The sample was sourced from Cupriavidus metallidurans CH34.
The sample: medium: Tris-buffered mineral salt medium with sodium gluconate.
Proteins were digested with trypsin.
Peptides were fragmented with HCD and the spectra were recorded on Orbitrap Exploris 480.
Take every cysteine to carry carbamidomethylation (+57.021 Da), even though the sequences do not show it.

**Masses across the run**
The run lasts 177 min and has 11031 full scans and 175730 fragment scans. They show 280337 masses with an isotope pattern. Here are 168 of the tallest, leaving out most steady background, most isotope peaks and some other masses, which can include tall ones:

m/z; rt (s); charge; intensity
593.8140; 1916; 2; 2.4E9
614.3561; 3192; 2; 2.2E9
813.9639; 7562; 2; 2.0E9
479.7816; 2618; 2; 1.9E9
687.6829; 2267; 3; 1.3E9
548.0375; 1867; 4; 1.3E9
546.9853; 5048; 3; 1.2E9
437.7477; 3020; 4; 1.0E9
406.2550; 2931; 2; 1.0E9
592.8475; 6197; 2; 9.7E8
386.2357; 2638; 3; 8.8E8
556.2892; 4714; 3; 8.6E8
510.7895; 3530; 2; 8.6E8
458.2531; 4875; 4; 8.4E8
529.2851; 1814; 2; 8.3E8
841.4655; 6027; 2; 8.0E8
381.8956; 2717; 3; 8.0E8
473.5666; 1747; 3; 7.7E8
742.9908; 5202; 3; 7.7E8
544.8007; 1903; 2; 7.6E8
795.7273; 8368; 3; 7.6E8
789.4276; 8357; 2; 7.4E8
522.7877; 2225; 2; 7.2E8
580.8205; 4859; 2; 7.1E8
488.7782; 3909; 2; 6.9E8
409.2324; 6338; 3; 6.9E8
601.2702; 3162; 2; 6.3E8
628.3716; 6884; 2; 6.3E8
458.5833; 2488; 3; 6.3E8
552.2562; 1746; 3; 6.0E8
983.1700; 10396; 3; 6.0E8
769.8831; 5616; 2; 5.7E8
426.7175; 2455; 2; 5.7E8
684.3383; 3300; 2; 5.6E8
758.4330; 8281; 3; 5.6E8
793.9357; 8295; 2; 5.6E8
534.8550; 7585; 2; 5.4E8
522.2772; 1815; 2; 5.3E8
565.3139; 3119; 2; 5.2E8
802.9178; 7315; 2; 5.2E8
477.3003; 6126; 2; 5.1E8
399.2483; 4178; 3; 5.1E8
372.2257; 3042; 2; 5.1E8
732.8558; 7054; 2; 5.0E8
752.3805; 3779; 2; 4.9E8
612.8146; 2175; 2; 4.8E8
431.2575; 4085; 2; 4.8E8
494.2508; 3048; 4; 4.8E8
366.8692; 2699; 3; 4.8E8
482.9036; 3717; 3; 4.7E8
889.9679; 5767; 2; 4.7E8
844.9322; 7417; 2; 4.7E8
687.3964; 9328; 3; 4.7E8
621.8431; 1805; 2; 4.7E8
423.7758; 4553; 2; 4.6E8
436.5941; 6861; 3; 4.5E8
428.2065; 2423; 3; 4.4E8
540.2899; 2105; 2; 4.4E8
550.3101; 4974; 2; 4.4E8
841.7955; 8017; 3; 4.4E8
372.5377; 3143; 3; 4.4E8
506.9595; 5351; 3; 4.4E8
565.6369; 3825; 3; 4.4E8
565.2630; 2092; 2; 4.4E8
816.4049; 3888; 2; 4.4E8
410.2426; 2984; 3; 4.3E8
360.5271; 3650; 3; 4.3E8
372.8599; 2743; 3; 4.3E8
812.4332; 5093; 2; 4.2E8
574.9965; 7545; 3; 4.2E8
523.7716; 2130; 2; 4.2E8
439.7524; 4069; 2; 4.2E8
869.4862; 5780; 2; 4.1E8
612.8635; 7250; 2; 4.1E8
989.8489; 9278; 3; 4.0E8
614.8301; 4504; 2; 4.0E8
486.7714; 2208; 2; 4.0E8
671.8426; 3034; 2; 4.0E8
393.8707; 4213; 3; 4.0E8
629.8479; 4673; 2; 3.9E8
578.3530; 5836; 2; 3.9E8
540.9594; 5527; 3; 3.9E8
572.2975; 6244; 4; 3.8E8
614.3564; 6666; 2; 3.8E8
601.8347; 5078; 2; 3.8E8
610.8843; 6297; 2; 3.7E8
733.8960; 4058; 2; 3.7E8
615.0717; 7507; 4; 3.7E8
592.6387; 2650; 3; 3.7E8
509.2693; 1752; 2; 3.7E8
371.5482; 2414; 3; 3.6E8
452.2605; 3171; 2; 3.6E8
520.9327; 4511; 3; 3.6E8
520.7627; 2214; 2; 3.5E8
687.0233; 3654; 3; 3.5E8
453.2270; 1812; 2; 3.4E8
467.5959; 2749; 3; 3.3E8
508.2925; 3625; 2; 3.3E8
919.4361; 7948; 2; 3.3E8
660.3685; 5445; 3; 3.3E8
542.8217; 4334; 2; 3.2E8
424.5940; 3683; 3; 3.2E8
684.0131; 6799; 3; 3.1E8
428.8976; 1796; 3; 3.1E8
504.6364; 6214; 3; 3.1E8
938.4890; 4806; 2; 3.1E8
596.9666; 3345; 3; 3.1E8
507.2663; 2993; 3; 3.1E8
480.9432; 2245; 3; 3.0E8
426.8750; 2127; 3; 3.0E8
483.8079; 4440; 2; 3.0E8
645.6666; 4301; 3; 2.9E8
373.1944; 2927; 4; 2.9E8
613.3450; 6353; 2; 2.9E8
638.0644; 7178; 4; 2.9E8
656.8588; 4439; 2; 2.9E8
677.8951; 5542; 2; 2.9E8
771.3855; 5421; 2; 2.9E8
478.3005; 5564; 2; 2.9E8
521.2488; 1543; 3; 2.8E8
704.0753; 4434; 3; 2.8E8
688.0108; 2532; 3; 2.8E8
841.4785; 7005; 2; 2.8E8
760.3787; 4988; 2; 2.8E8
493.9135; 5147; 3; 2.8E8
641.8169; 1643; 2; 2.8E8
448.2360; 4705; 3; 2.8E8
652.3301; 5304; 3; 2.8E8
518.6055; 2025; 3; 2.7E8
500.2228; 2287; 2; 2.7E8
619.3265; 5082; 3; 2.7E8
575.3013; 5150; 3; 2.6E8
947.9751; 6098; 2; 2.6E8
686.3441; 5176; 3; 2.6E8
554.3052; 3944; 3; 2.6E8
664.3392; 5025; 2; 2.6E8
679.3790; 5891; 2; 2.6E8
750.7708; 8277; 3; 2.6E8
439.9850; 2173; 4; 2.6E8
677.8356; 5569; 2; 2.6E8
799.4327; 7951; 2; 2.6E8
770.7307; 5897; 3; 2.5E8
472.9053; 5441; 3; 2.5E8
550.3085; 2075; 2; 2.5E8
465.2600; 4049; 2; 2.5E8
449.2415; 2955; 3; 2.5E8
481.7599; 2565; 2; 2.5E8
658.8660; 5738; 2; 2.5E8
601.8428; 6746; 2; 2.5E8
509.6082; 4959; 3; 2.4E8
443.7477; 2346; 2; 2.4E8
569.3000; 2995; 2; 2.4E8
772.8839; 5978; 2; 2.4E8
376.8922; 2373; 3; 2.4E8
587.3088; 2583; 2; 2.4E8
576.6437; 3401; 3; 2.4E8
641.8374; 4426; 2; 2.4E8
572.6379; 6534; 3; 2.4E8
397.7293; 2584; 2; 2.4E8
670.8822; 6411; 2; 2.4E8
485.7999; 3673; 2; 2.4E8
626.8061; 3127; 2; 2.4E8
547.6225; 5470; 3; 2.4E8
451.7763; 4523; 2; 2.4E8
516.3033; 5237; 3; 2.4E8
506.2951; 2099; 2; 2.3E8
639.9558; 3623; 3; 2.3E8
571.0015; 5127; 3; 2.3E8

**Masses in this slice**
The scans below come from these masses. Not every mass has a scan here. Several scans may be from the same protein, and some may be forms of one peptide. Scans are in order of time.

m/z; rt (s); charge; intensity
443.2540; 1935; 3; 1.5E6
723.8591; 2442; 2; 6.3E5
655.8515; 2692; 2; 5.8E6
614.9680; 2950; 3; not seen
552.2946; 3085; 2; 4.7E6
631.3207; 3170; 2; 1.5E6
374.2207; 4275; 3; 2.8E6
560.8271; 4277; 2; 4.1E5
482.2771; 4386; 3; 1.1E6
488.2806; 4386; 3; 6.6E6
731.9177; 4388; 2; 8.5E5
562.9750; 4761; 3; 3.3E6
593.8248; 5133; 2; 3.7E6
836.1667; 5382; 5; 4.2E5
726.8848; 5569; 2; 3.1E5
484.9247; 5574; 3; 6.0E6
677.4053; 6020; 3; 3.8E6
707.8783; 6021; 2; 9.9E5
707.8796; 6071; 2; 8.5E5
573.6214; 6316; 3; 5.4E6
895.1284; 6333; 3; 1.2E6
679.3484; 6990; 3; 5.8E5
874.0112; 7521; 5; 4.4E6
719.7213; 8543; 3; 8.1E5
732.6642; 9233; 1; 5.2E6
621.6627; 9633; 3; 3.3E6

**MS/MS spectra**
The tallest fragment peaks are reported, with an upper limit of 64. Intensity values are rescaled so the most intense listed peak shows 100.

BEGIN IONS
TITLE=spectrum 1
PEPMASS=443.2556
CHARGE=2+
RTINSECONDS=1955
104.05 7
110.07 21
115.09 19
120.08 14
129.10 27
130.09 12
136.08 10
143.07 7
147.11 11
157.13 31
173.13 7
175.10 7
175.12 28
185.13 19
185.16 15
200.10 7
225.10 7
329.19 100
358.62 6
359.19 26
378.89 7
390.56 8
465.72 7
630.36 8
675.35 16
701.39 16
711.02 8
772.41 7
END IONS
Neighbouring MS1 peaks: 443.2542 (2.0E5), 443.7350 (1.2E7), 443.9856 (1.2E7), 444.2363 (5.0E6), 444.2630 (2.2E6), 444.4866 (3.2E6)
Plausible peptides:
#1 LAAGLTPDK	90%
From: Exopolyphosphatase (ppx, Q1LLC0)
Identified fragments: 157.13 a2, 129.10 y1-H2O, 359.19 y3, 185.13 b2, 701.39 y7, 130.09 y1-NH3, 147.11 y1, 630.36 y6, 200.10 int. AAG, 772.41 y8

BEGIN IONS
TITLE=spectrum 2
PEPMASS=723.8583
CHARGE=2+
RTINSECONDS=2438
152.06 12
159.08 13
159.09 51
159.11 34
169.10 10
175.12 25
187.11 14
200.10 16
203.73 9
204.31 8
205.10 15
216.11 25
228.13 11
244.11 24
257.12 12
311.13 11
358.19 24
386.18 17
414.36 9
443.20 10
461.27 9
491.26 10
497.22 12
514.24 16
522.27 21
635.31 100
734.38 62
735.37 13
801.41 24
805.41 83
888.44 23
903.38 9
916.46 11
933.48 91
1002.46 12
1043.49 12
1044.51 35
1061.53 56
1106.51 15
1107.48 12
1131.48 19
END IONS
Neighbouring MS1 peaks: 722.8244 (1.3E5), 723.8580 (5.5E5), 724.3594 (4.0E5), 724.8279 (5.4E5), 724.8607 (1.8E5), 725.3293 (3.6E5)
Plausible peptides:
#1 AAGWQQAVGSSGTAR	99%
From: Exopolyphosphatase (ppx, Q1LLC0)
Identified fragments: 635.31 y7, 933.48 y10, 805.41 y9, 734.38 y8, 1061.53 y11, 159.09 imm W, 1044.51 y11-NH3, 175.12 y1, 216.11 int. GW-CO, 358.19 a4, 244.11 int. GW, 522.27 y11-H2O++, 386.18 b4, 200.10 b3, 514.24 b5, 159.08 int. GT, 257.12 int. QQ, 1043.49 b11, 497.22 b5-NH3, 916.46 y10-NH3, 228.13 int. AVG, 443.20 int. WQQ, 491.26 y5

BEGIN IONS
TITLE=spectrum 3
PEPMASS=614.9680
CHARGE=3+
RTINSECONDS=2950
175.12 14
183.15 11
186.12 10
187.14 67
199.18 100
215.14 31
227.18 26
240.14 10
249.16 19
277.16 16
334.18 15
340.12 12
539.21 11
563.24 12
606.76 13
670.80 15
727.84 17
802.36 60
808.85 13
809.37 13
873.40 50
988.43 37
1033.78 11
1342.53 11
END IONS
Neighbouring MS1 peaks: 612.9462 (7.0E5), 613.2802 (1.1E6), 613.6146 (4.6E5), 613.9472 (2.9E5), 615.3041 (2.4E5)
Plausible peptides:
#1 LIYLGASHDAPACQGNR	99%
From: Exopolyphosphatase (ppx, Q1LLC0)
Identified fragments: 199.18 a2, 802.36 y7, 873.40 y8, 988.43 y9, 227.18 b2, 249.16 int. IY-CO, 277.16 int. IY, 670.80 y13++, 175.12 y1, 606.76 y11++, 808.85 y15++, 340.12 int. SHD, 563.24 y10++

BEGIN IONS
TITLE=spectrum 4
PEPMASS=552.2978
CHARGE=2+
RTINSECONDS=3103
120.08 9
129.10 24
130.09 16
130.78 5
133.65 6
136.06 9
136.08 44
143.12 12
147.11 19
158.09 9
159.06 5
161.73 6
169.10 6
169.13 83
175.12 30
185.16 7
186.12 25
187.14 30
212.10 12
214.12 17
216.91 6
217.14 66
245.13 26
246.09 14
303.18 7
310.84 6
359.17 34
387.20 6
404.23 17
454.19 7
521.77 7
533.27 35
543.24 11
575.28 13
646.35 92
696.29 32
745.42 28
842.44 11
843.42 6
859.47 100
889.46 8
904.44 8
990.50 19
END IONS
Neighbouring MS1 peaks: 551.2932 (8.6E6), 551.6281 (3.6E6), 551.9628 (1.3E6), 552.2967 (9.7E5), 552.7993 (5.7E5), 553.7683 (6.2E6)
Plausible peptides:
#1 LMNVIETQR	99%
From: Alcohol dehydrogenase, zinc-binding (adh, Q1LBH2)
Identified fragments: 859.47 y7, 646.35 y5, 217.14 a2, 533.27 y4, 359.17 b3, 175.12 y1, 745.42 y6, 245.13 b2, 186.12 int. NV-CO, 990.50 y8, 404.23 y3, 214.12 int. NV, 246.09 int. MN, 842.44 y7-NH3, 158.09 y1-NH3, 303.18 y2, 387.20 y3-NH3

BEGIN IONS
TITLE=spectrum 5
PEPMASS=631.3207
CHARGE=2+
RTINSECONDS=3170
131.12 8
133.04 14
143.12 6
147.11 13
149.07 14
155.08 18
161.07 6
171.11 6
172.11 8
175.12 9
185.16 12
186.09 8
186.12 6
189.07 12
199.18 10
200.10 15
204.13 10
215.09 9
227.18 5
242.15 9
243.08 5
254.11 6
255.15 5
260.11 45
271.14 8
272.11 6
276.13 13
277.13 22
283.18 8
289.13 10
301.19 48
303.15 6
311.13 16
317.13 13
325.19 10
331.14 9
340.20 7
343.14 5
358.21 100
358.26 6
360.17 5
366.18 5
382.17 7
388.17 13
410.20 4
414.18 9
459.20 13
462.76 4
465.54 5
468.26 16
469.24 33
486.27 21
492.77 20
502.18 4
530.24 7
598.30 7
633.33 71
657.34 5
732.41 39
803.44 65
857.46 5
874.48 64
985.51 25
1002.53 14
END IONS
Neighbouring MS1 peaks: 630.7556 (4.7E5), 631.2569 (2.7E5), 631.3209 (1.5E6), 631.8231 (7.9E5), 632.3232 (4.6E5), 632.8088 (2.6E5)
Plausible peptides:
#1 AGMQAAVFQGPGK	99%
From: Alcohol dehydrogenase, zinc-binding (adh, Q1LBH2)
Identified fragments: 358.21 y4, 633.33 y6, 803.44 y8, 874.48 y9, 301.19 y3, 260.11 b3, 732.41 y7, 469.24 y5-NH3, 985.51 y10-NH3, 486.27 y5, 155.08 int. GP, 200.10 int. QA, 1002.53 y10, 147.11 y1, 388.17 b4, 317.13 int. GMQ, 459.20 b5, 276.13 int. FQ, 189.07 int. GM, 204.13 y2, 331.14 int. MQA, 242.15 int. AAV, 283.18 y3-H2O, 186.09 int. QG, 271.14 int. QAA, 172.11 int. QA-CO, 530.24 b6, 340.20 y4-H2O, 171.11 int. AV, 161.07 int. GM-CO, 143.12 int. AV-CO, 186.12 y2-H2O, 360.17 a4

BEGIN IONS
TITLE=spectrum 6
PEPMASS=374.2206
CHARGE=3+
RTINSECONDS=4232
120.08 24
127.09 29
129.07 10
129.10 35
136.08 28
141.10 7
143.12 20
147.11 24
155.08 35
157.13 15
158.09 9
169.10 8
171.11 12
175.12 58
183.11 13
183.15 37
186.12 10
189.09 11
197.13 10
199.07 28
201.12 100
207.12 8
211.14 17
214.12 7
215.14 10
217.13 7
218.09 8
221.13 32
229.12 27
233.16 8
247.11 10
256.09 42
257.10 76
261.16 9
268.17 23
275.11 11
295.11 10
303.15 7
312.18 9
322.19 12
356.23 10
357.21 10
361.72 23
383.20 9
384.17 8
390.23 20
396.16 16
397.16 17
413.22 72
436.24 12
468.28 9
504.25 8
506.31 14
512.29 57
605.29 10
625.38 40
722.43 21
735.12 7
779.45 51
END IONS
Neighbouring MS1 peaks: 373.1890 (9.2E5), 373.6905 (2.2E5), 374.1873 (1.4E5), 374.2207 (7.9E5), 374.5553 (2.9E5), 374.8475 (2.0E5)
Plausible peptides:
#1 IDLGPLVTHR	99%
From: Alcohol dehydrogenase, zinc-binding (adh, Q1LBH2)
Identified fragments: 201.12 a2, 413.22 y3, 175.12 y1, 512.29 y4, 779.45 y7, 625.38 y5, 229.12 b2, 268.17 int. LGP, 361.72 y6++, 722.43 y6, 390.23 y7++, 158.09 y1-NH3, 312.18 y2, 207.12 y3++

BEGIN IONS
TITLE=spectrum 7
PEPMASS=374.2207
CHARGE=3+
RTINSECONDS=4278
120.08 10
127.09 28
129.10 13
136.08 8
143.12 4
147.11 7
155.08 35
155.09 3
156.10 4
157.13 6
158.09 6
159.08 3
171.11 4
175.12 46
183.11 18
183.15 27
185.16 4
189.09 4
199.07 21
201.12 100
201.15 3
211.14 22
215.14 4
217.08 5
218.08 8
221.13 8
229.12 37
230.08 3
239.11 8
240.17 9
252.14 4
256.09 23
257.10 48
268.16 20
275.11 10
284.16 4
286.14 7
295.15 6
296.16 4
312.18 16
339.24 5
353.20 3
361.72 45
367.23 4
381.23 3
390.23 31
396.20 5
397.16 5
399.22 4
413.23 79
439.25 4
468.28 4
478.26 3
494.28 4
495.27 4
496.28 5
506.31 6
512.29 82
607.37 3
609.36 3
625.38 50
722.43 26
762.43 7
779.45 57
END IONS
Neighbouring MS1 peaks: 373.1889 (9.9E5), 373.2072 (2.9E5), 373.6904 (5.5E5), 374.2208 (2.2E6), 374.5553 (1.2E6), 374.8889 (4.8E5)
Same precursor as scan 6. The peaks in common include scan 6's y2, y3, y4, y5, y6, y6++, y7 and y7++.
Plausible peptides:
#1 IDLGPLVTHR	99%
From: Alcohol dehydrogenase, zinc-binding (adh, Q1LBH2)
Identified fragments: 201.12 a2, 512.29 y4, 413.23 y3, 779.45 y7, 625.38 y5, 175.12 y1, 361.72 y6++, 229.12 b2, 155.08 int. GP, 390.23 y7++, 127.09 int. GP-CO, 183.15 int. PL-CO, 722.43 y6, 211.14 int. PL, 268.16 int. LGP, 312.18 y2, 239.11 int. TH, 762.43 y7-NH3, 286.14 int. DLG, 158.09 y1-NH3, 295.15 y2-NH3, 496.28 b5, 396.20 y3-NH3, 494.28 y4-H2O, 143.12 int. LG-CO, 171.11 int. LG, 367.23 int. GPLV, 468.28 a5, 495.27 y4-NH3, 399.22 b4, 381.23 y7-H2O++, 609.36 b6, 353.20 y6-NH3++, 607.37 y5-H2O, 478.26 b5-H2O

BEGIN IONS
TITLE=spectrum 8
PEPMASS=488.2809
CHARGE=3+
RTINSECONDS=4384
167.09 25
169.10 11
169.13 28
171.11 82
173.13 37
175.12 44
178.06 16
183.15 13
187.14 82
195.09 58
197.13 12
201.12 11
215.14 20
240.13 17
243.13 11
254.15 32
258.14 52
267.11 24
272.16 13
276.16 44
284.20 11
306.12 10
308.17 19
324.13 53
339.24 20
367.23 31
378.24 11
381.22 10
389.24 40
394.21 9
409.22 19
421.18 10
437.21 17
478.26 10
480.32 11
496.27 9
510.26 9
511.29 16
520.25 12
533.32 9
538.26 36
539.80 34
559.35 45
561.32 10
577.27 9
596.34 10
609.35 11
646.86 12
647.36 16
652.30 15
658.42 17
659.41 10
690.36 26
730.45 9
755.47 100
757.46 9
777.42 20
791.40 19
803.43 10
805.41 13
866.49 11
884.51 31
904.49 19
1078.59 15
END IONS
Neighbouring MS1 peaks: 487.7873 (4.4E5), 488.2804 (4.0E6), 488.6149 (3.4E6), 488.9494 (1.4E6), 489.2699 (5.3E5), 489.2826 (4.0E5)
Plausible peptides:
#1 GLTIGHEPVGIIEK	99%
From: Alcohol dehydrogenase, zinc-binding (adh, Q1LBH2)
Identified fragments: 755.47 y7, 171.11 b2, 187.14 int. LT-CO, 195.09 int. GH, 324.13 int. GHE, 258.14 y2-H2O, 559.35 y5, 276.16 y2, 389.24 y3, 539.80 y10++, 254.15 b3-H2O, 884.51 y8, 367.23 b4-H2O, 169.13 int. PV-CO, 690.36 b7-H2O, 167.09 int. GH-CO, 267.11 int. HE, 215.14 int. LT, 904.49 b9, 308.17 int. IGH, 409.22 int. TIGH, 437.21 int. IGHE, 511.29 y9++, 647.36 y12++ isotope, 1078.59 y10, 805.41 b8, 272.16 b3, 197.13 int. PV, 646.86 y12++, 284.20 int. GII, 480.32 int. PVGII, 243.13 int. IE, 378.24 y7++, 866.49 y8-H2O, 421.18 int. GHEP, 561.32 b6-H2O, 306.12 int. GHE-H2O, 596.34 y11++, 394.21 b8-H2O++

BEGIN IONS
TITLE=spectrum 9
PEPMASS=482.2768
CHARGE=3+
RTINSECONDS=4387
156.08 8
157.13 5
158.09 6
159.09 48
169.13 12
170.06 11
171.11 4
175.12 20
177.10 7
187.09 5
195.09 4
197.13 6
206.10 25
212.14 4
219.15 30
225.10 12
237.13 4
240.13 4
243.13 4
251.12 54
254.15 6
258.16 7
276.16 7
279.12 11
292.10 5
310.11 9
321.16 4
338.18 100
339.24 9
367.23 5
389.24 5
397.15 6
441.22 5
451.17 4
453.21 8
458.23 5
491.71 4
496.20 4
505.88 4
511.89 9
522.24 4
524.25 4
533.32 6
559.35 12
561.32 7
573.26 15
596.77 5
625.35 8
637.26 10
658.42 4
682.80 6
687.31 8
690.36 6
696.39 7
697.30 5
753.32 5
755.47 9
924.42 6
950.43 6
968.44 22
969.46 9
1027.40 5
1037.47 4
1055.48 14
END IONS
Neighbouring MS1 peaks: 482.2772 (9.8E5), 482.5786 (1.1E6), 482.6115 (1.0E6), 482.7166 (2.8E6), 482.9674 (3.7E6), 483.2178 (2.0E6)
Plausible peptides:
#1 GLT[Dehydrated]IGHEPVGIIEK	25%
#2 GLTIGHE[Dehydrated]PVGIIEK	10%
#3 something else	65%
From: Alcohol dehydrogenase, zinc-binding (adh, Q1LBH2), if the peptide is right
Identified fragments under the best match: 559.35 y5, 339.24 a4, 755.47 y7, 276.16 y2, 561.32 b6, 533.32 a6, 690.36 b7, 254.15 b3, 367.23 b4, 389.24 y3, 658.42 y6, 171.11 b2

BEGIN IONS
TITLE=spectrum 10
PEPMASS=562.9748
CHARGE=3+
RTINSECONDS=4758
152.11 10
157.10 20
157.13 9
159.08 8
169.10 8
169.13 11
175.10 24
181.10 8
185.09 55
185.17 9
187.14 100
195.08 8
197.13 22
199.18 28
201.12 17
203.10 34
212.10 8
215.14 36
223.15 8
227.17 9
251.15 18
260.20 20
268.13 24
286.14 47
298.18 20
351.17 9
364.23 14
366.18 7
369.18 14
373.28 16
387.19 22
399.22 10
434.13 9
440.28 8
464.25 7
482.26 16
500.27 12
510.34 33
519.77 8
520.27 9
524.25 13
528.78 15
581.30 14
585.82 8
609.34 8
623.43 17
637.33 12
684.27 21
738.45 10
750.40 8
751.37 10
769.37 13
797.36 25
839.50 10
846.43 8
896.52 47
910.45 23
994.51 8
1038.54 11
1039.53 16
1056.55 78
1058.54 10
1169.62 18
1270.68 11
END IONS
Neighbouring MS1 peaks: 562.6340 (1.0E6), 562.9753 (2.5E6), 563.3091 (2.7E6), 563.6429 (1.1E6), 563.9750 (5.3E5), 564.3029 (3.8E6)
Plausible peptides:
#1 ITTTTICGTDIHILK	99%
From: Alcohol dehydrogenase, zinc-binding (adh, Q1LBH2)
Identified fragments: 187.14 y3++, 1056.55 y9, 185.09 int. TT-H2O, 896.52 y8, 215.14 b2, 203.10 int. TT, 510.34 y4, 199.18 int. IL-CO, 197.13 b2-H2O, 387.19 int. GTDI, 298.18 b3-H2O, 260.20 y2, 1169.62 y10, 251.15 int. IH, 623.43 y5, 1039.53 y9-NH3, 373.28 y3, 528.78 y9++, 364.23 int. IHI, 500.27 b5-H2O, 1270.68 y11, 1038.54 y9-H2O, 839.50 y7, 399.22 b4-H2O, 738.45 y6, 227.17 int. IL, 434.13 int. CGTD, 520.27 y9-NH3++, 519.77 y9-H2O++, 223.15 int. IH-CO, 159.08 int. GT, 366.18 int. DIH

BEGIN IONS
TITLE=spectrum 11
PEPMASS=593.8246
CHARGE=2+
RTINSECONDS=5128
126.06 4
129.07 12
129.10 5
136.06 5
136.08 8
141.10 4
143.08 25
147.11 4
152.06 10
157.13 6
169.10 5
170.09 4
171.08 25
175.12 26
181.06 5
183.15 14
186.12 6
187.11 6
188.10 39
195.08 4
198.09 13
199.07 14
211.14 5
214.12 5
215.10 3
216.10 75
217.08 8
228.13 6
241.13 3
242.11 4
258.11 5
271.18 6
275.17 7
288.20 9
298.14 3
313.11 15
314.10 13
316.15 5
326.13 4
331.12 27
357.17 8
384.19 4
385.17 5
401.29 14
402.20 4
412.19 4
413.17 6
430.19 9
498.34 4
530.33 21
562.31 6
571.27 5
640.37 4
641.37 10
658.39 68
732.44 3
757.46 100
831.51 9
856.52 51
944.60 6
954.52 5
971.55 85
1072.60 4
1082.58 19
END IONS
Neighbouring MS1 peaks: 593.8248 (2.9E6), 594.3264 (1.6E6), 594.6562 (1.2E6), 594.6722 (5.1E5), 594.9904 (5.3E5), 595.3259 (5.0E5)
Plausible peptides:
#1 NTDVVQEILR	99%
From: Alcohol dehydrogenase, zinc-binding (adh, Q1LBH2)
Identified fragments: 757.46 y6, 971.55 y8, 216.10 b2, 658.39 y5, 856.52 y7, 188.10 a2, 331.12 b3, 175.12 y1, 530.33 y4, 313.11 b3-H2O, 401.29 y3, 199.07 b2-NH3, 198.09 b2-H2O, 314.10 b3-NH3, 641.37 y5-NH3, 288.20 y2, 430.19 b4, 357.17 int. VQE, 413.17 b4-NH3, 271.18 y2-NH3, 228.13 int. VQ, 187.11 int. DV-CO, 316.15 int. TDV, 258.11 int. QE, 954.52 y8-NH3, 402.20 a4, 640.37 y5-H2O, 1072.60 y9, 412.19 b4-H2O, 215.10 int. DV, 298.14 int. TDV-H2O

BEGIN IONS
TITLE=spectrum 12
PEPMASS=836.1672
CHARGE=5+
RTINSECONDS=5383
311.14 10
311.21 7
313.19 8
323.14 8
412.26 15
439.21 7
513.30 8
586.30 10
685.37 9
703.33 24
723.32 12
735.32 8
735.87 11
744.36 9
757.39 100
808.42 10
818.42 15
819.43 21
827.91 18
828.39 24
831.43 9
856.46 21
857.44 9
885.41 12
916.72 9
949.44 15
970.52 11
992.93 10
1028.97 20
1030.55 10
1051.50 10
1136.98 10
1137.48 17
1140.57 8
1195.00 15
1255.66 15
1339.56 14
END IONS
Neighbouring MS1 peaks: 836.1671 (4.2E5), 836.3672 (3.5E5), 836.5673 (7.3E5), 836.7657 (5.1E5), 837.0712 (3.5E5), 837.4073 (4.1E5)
Plausible peptides:
#1 VIAGAICPSFYSYACQDGCASQDGQGHSHGYKPMGGWR as its M+1 isotope	55%
#2 something else	45%
From: Alcohol dehydrogenase, zinc-binding (adh, Q1LBH2), if the peptide is right
Identified fragments: 703.33 y6, 1137.48 y21++ isotope, 949.44 y17++, 412.26 b5, 885.41 y16++, 992.93 y18++, 1136.98 y21++, 1051.50 y9, 685.37 b7, 831.43 y7, 313.19 int. IAGA

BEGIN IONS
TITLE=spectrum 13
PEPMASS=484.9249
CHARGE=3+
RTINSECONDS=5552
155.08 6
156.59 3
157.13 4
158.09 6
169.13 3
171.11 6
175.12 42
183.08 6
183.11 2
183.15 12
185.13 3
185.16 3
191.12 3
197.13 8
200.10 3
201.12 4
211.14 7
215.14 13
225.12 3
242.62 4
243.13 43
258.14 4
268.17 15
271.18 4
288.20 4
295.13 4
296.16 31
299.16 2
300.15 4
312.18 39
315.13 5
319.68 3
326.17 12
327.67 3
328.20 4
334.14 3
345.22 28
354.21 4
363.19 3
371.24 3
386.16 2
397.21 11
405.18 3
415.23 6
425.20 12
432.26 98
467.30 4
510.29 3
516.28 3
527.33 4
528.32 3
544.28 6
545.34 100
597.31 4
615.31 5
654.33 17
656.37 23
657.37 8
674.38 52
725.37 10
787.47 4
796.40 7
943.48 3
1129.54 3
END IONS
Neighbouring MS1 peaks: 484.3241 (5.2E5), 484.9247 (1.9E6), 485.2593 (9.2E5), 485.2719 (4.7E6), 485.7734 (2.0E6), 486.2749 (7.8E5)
Plausible peptides:
#1 IPLDAFAAGLGDHR	99%
From: Alcohol dehydrogenase, zinc-binding (adh, Q1LBH2)
Identified fragments: 175.12 y1, 312.18 y2, 654.33 y6, 183.15 a2, 326.17 int. PLD, 397.21 int. PLDA, 725.37 y7, 657.37 b6, 796.40 y8, 211.14 b2, 158.09 y1-NH3, 544.28 int. PLDAF, 615.31 int. PLDAFA, 597.31 y5, 242.62 y4++, 300.15 int. LDA, 510.29 b5, 327.67 y6++, 943.48 y9, 156.59 y2++, 200.10 int. AAG, 1129.54 y11, 334.14 int. DAF, 405.18 int. DAFA, 363.19 y7++, 299.16 y5++

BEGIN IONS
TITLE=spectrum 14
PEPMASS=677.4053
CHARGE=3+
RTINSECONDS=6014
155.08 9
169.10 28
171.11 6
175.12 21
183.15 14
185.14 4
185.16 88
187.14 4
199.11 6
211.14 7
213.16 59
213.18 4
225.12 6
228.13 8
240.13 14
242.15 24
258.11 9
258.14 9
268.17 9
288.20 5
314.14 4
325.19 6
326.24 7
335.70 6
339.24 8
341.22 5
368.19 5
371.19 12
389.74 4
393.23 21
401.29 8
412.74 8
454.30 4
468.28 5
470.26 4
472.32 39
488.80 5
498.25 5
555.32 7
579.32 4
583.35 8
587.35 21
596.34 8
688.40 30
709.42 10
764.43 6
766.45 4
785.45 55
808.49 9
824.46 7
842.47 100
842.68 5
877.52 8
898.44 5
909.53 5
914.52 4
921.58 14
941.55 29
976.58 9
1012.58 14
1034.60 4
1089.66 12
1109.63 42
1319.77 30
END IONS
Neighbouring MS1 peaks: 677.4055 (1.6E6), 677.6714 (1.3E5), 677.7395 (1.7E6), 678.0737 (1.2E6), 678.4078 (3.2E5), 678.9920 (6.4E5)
Plausible peptides:
#1 IVLQEKPIPAVGPTDALIR	99%
From: Alcohol dehydrogenase, zinc-binding (adh, Q1LBH2)
Identified fragments: 842.47 y8, 185.16 a2, 213.16 b2, 785.45 y7, 1109.63 y11, 472.32 y4, 1319.77 y13, 688.40 y6, 941.55 y9, 169.10 int. PA, 242.15 int. LQ, 175.12 y1, 393.23 y7++, 587.35 y5, 240.13 int. EK-H2O, 1012.58 y10, 921.58 b8, 183.15 int. PI-CO, 371.19 int. LQE, 1089.66 b10, 258.14 int. EK, 268.17 int. PAV, 258.11 int. QE, 808.49 b7, 155.08 int. GP, 339.24 int. KPI, 228.13 int. AVG, 412.74 y8-H2O++, 583.35 b5, 401.29 y3, 211.14 int. PI, 326.24 b3, 555.32 y11++, 824.46 y8-H2O, 325.19 int. PAVG, 199.11 int. PT, 335.70 y6-H2O++, 171.11 int. AV, 341.22 int. VLQ, 288.20 y2, 498.25 int. PTDAL, 468.28 int. EKPI, 909.53 y17++, 470.26 int. VLQE, 454.30 b4

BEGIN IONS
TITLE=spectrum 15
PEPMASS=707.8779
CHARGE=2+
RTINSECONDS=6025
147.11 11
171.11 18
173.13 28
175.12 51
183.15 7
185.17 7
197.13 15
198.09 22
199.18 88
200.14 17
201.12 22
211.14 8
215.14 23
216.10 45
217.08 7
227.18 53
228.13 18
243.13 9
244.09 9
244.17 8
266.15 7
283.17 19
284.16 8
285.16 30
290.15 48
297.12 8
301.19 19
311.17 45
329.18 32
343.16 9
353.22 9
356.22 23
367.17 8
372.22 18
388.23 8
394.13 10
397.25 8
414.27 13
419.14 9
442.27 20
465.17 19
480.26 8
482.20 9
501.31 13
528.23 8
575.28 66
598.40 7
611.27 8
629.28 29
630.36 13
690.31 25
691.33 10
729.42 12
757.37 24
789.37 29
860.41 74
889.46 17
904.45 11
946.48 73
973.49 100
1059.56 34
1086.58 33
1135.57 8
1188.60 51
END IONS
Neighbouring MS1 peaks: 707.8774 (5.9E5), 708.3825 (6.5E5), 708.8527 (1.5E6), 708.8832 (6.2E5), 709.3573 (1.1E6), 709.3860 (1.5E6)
Plausible peptides:
#1 GASLIIAVDGIDDR	99%
From: Alcohol dehydrogenase, zinc-binding (adh, Q1LBH2)
Identified fragments: 973.49 y9, 860.41 y8, 575.28 y5, 175.12 y1, 290.15 y2, 216.10 b3, 311.17 b4-H2O, 1086.58 y10, 329.18 b4, 789.37 y7, 690.31 y6, 198.09 b3-H2O, 442.27 b5, 301.19 a4, 414.27 a5, 343.16 int. AVDG
Further peaks fit a co-eluting peptide: LIEIGCVELVNR, charge 2, m/z 707.89; its peaks: 227.18 b2, 356.22 b3, 388.23 y3, 501.31 y4, 630.36 y5, 729.42 y6, 889.46 y7, 946.48 y8, 1059.56 y9, 1188.60 y10

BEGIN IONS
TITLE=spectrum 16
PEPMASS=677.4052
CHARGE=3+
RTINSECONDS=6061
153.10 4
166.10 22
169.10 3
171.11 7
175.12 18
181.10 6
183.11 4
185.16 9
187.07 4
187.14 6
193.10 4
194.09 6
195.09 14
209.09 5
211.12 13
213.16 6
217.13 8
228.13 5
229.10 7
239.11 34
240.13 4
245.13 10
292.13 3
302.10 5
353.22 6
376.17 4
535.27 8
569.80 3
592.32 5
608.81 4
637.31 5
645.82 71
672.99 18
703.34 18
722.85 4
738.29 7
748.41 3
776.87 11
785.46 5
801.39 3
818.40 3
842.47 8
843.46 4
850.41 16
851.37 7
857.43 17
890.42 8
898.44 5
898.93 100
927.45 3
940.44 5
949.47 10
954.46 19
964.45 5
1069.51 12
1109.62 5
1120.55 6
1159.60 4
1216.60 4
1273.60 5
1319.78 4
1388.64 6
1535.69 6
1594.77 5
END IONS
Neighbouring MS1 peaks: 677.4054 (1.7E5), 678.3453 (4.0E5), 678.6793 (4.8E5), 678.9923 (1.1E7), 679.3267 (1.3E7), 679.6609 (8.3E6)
The same precursor as scan 14. Recurring here: that scan's b2, y1, y7, y8, y11 and y13.
Plausible peptides:
#1 IVLQEKPIPAVGPTDALIR	90%
From: Alcohol dehydrogenase, zinc-binding (adh, Q1LBH2)
Identified fragments: 175.12 y1, 185.16 a2, 842.47 y8, 213.16 b2, 785.46 y7, 1109.62 y11, 1319.78 y13

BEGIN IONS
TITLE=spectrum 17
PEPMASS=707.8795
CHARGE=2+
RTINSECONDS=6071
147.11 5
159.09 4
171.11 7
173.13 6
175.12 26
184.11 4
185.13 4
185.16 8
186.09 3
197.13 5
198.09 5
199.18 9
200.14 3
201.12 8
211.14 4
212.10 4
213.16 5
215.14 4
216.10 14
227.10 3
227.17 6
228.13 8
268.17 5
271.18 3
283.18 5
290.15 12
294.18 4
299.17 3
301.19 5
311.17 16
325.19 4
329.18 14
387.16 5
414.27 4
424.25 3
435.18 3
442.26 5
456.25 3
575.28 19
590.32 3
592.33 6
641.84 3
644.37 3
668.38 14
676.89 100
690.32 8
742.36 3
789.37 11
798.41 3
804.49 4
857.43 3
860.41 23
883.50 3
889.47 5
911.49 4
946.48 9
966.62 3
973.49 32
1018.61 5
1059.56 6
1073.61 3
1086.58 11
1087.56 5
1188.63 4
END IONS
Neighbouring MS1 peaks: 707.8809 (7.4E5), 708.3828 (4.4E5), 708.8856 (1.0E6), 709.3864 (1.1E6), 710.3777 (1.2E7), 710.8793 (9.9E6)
The same precursor as scan 15. Shared peaks include that scan's b5, y1, y2, y5, y7, y8, y9 and y10.
Plausible peptides:
#1 GASLIIAVDGIDDR	99%
From: Alcohol dehydrogenase, zinc-binding (adh, Q1LBH2)
Identified fragments: 973.49 y9, 175.12 y1, 860.41 y8, 575.28 y5, 311.17 b4-H2O, 216.10 b3, 329.18 b4, 290.15 y2, 1086.58 y10, 789.37 y7, 301.19 a4, 387.16 y3-H2O, 198.09 b3-H2O, 442.26 b5, 414.27 a5, 424.25 b5-H2O

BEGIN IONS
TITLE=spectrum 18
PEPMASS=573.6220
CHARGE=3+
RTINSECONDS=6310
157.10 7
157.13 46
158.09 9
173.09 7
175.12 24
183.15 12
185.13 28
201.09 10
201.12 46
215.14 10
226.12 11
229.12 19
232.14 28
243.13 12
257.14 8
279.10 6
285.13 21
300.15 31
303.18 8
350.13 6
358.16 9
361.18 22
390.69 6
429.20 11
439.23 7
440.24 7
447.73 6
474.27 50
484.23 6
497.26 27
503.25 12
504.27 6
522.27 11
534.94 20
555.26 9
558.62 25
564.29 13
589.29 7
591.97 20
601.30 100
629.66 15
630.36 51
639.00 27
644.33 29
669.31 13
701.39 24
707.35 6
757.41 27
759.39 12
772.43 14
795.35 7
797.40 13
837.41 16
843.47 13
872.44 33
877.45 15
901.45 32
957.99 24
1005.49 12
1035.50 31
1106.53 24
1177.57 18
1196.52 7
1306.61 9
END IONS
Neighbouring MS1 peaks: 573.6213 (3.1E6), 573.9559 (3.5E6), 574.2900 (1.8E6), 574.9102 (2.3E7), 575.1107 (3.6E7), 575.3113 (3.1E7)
Plausible peptides:
#1 LADIEAAYDLFGHQR	99%
From: Alcohol dehydrogenase, zinc-binding (adh, Q1LBH2)
Identified fragments: 157.13 a2, 872.44 y7, 300.15 b3, 1035.50 y8, 644.33 y5, 185.13 b2, 497.26 y4, 757.41 y6, 175.12 y1, 1106.53 y9, 1177.57 y10, 429.20 int. ADIE, 158.09 y1-NH3, 1306.61 y11, 358.16 int. DIE, 303.18 y2, 589.29 y10++, 440.24 y3, 350.13 int. AYD

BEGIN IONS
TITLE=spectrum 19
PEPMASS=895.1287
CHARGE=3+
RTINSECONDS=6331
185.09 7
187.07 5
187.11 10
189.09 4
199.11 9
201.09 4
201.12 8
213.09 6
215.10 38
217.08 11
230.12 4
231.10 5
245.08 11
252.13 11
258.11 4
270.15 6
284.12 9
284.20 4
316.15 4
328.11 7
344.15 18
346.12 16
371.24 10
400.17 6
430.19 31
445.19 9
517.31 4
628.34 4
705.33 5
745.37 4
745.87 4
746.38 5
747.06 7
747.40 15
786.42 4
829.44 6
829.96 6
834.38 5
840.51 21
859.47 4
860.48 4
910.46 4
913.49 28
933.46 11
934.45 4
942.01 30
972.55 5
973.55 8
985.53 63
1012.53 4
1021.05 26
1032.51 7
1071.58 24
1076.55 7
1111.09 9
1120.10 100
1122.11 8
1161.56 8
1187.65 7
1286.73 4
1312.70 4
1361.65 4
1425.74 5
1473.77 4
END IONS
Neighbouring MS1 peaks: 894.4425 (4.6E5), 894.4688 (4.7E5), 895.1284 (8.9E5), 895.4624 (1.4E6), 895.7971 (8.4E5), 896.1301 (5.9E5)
Plausible peptides:
#1 VDETPTASGPASQIFQVDALREPVR	90%
From: Exopolyphosphatase (ppx, Q1LLC0)
Identified fragments: 1120.10 y21++, 985.53 y18++, 215.10 b2, 942.01 y17++, 913.49 y16++, 1021.05 y19++, 1071.58 y20++, 840.51 y7, 344.15 b3, 346.12 int. DET, 245.08 int. DE, 217.08 int. DE-CO, 252.13 int. PTA-H2O, 371.24 y3, 187.11 a2, 445.19 b4, 1111.09 y21-H2O++, 199.11 int. TP, 328.11 int. DET-H2O, 213.09 int. ET-H2O, 270.15 int. PTA, 231.10 int. ET, 187.07 int. DA, 1312.70 y11-NH3, 1012.53 y19-NH3++, 316.15 a3

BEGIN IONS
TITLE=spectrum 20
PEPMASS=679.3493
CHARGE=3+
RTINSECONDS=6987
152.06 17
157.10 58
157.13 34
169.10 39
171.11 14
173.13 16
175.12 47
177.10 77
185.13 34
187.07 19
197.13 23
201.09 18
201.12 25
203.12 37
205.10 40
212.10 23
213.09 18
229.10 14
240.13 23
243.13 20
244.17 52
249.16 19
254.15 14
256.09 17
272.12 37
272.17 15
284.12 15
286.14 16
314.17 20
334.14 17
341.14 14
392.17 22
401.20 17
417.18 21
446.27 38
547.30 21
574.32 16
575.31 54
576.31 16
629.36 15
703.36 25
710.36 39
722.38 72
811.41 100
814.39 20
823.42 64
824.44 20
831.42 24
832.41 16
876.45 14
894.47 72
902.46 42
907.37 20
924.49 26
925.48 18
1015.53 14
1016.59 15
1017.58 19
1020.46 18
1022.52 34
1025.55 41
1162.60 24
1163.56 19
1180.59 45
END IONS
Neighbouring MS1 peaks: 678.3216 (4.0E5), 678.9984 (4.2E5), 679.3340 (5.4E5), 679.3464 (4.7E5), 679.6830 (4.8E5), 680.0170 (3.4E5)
Plausible peptides:
#1 GVDASIEALGTQATFESALR	99%
From: Alcohol dehydrogenase, zinc-binding (adh, Q1LBH2)
Identified fragments: 894.47 y8, 722.38 y6, 823.42 y7, 157.10 b2, 575.31 y5, 175.12 y1, 1180.59 y11, 446.27 y4, 272.12 b3, 1022.52 y9, 1162.60 y11-H2O, 314.17 int. IEA, 1163.56 y11-NH3, 401.20 int. ASIE, 876.45 y8-H2O
Further peaks fit a co-eluting peptide: GFETITYMLAGR, charge 2, m/z 679.84; its peaks: 205.10 b2, 334.14 b3, 547.30 y5, 710.36 y6, 811.41 y7, 924.49 y8, 1025.55 y9

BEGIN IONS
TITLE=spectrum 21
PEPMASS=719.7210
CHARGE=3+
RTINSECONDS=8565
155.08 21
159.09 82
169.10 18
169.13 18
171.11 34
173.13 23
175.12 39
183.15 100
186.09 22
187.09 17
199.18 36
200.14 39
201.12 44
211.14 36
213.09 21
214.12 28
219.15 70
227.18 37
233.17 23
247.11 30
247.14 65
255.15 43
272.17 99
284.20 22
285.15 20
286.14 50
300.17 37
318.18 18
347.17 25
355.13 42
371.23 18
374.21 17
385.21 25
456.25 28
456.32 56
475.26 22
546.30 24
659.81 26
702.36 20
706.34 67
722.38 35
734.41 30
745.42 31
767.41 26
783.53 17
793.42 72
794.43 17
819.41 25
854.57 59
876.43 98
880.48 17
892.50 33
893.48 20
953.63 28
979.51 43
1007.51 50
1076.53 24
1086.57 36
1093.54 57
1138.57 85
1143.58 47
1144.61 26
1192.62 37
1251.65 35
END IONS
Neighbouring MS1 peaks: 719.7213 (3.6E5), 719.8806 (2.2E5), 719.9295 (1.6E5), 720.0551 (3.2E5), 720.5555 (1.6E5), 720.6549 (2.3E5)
Plausible peptides:
#1 IGDIVAVFAQGPIGLCATAGAR	99%
From: Alcohol dehydrogenase, zinc-binding (adh, Q1LBH2)
Identified fragments: 876.43 y9, 706.34 y7, 286.14 b3, 1143.58 y12, 175.12 y1, 1086.57 y11, 171.11 b2, 819.41 y8, 546.30 y6, 475.26 y5, 374.21 y4

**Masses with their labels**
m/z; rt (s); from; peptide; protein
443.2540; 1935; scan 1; LAAGLTPDK; ppx
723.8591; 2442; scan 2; AAGWQQAVGSSGTAR; ppx
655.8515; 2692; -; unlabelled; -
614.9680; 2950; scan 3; LIYLGASHDAPACQGNR; ppx
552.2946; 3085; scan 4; LMNVIETQR; adh
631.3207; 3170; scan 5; AGMQAAVFQGPGK; adh
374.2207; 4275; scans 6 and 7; IDLGPLVTHR; adh
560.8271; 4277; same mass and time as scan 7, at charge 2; IDLGPLVTHR; adh
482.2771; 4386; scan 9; GLT[Dehydrated]IGHEPVGIIEK (only a guess); adh, if the peptide is right
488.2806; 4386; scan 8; GLTIGHEPVGIIEK; adh
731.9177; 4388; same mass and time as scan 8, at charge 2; GLTIGHEPVGIIEK; adh
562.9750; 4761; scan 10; ITTTTICGTDIHILK; adh
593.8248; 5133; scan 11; NTDVVQEILR; adh
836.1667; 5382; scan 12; VIAGAICPSFYSYACQDGCASQDGQGHSHGYKPMGGWR as its M+1 isotope (uncertain); adh, if the peptide is right
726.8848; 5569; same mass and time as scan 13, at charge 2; IPLDAFAAGLGDHR; adh
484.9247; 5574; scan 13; IPLDAFAAGLGDHR; adh
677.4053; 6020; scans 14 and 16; IVLQEKPIPAVGPTDALIR; adh
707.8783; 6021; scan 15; GASLIIAVDGIDDR; adh
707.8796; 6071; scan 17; GASLIIAVDGIDDR; adh
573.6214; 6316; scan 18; LADIEAAYDLFGHQR; adh
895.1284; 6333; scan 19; VDETPTASGPASQIFQVDALREPVR; ppx
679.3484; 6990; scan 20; GVDASIEALGTQATFESALR; adh
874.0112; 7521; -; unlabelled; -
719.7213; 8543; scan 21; IGDIVAVFAQGPIGLCATAGAR; adh
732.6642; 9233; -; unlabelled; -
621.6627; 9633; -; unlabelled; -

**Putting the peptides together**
- Scans 1, 2, 3 and 19: 4 peptides of Exopolyphosphatase (ppx, Q1LLC0). These scans cover residues 25-58, 127-143 and 211-225 of its 510 residues.
- Scans 4, 5, 6, 7, 8, 10, 11, 13, 14, 15, 16, 17, 18, 20 and 21: 12 peptides of Alcohol dehydrogenase, zinc-binding (adh, Q1LBH2). These scans cover residues 2-48, 56-69, 175-196, 199-212, 229-238, 244-263, 283-296, 312-330 and 333-347 of its 357 residues. Scans 9 and 12 may belong here too.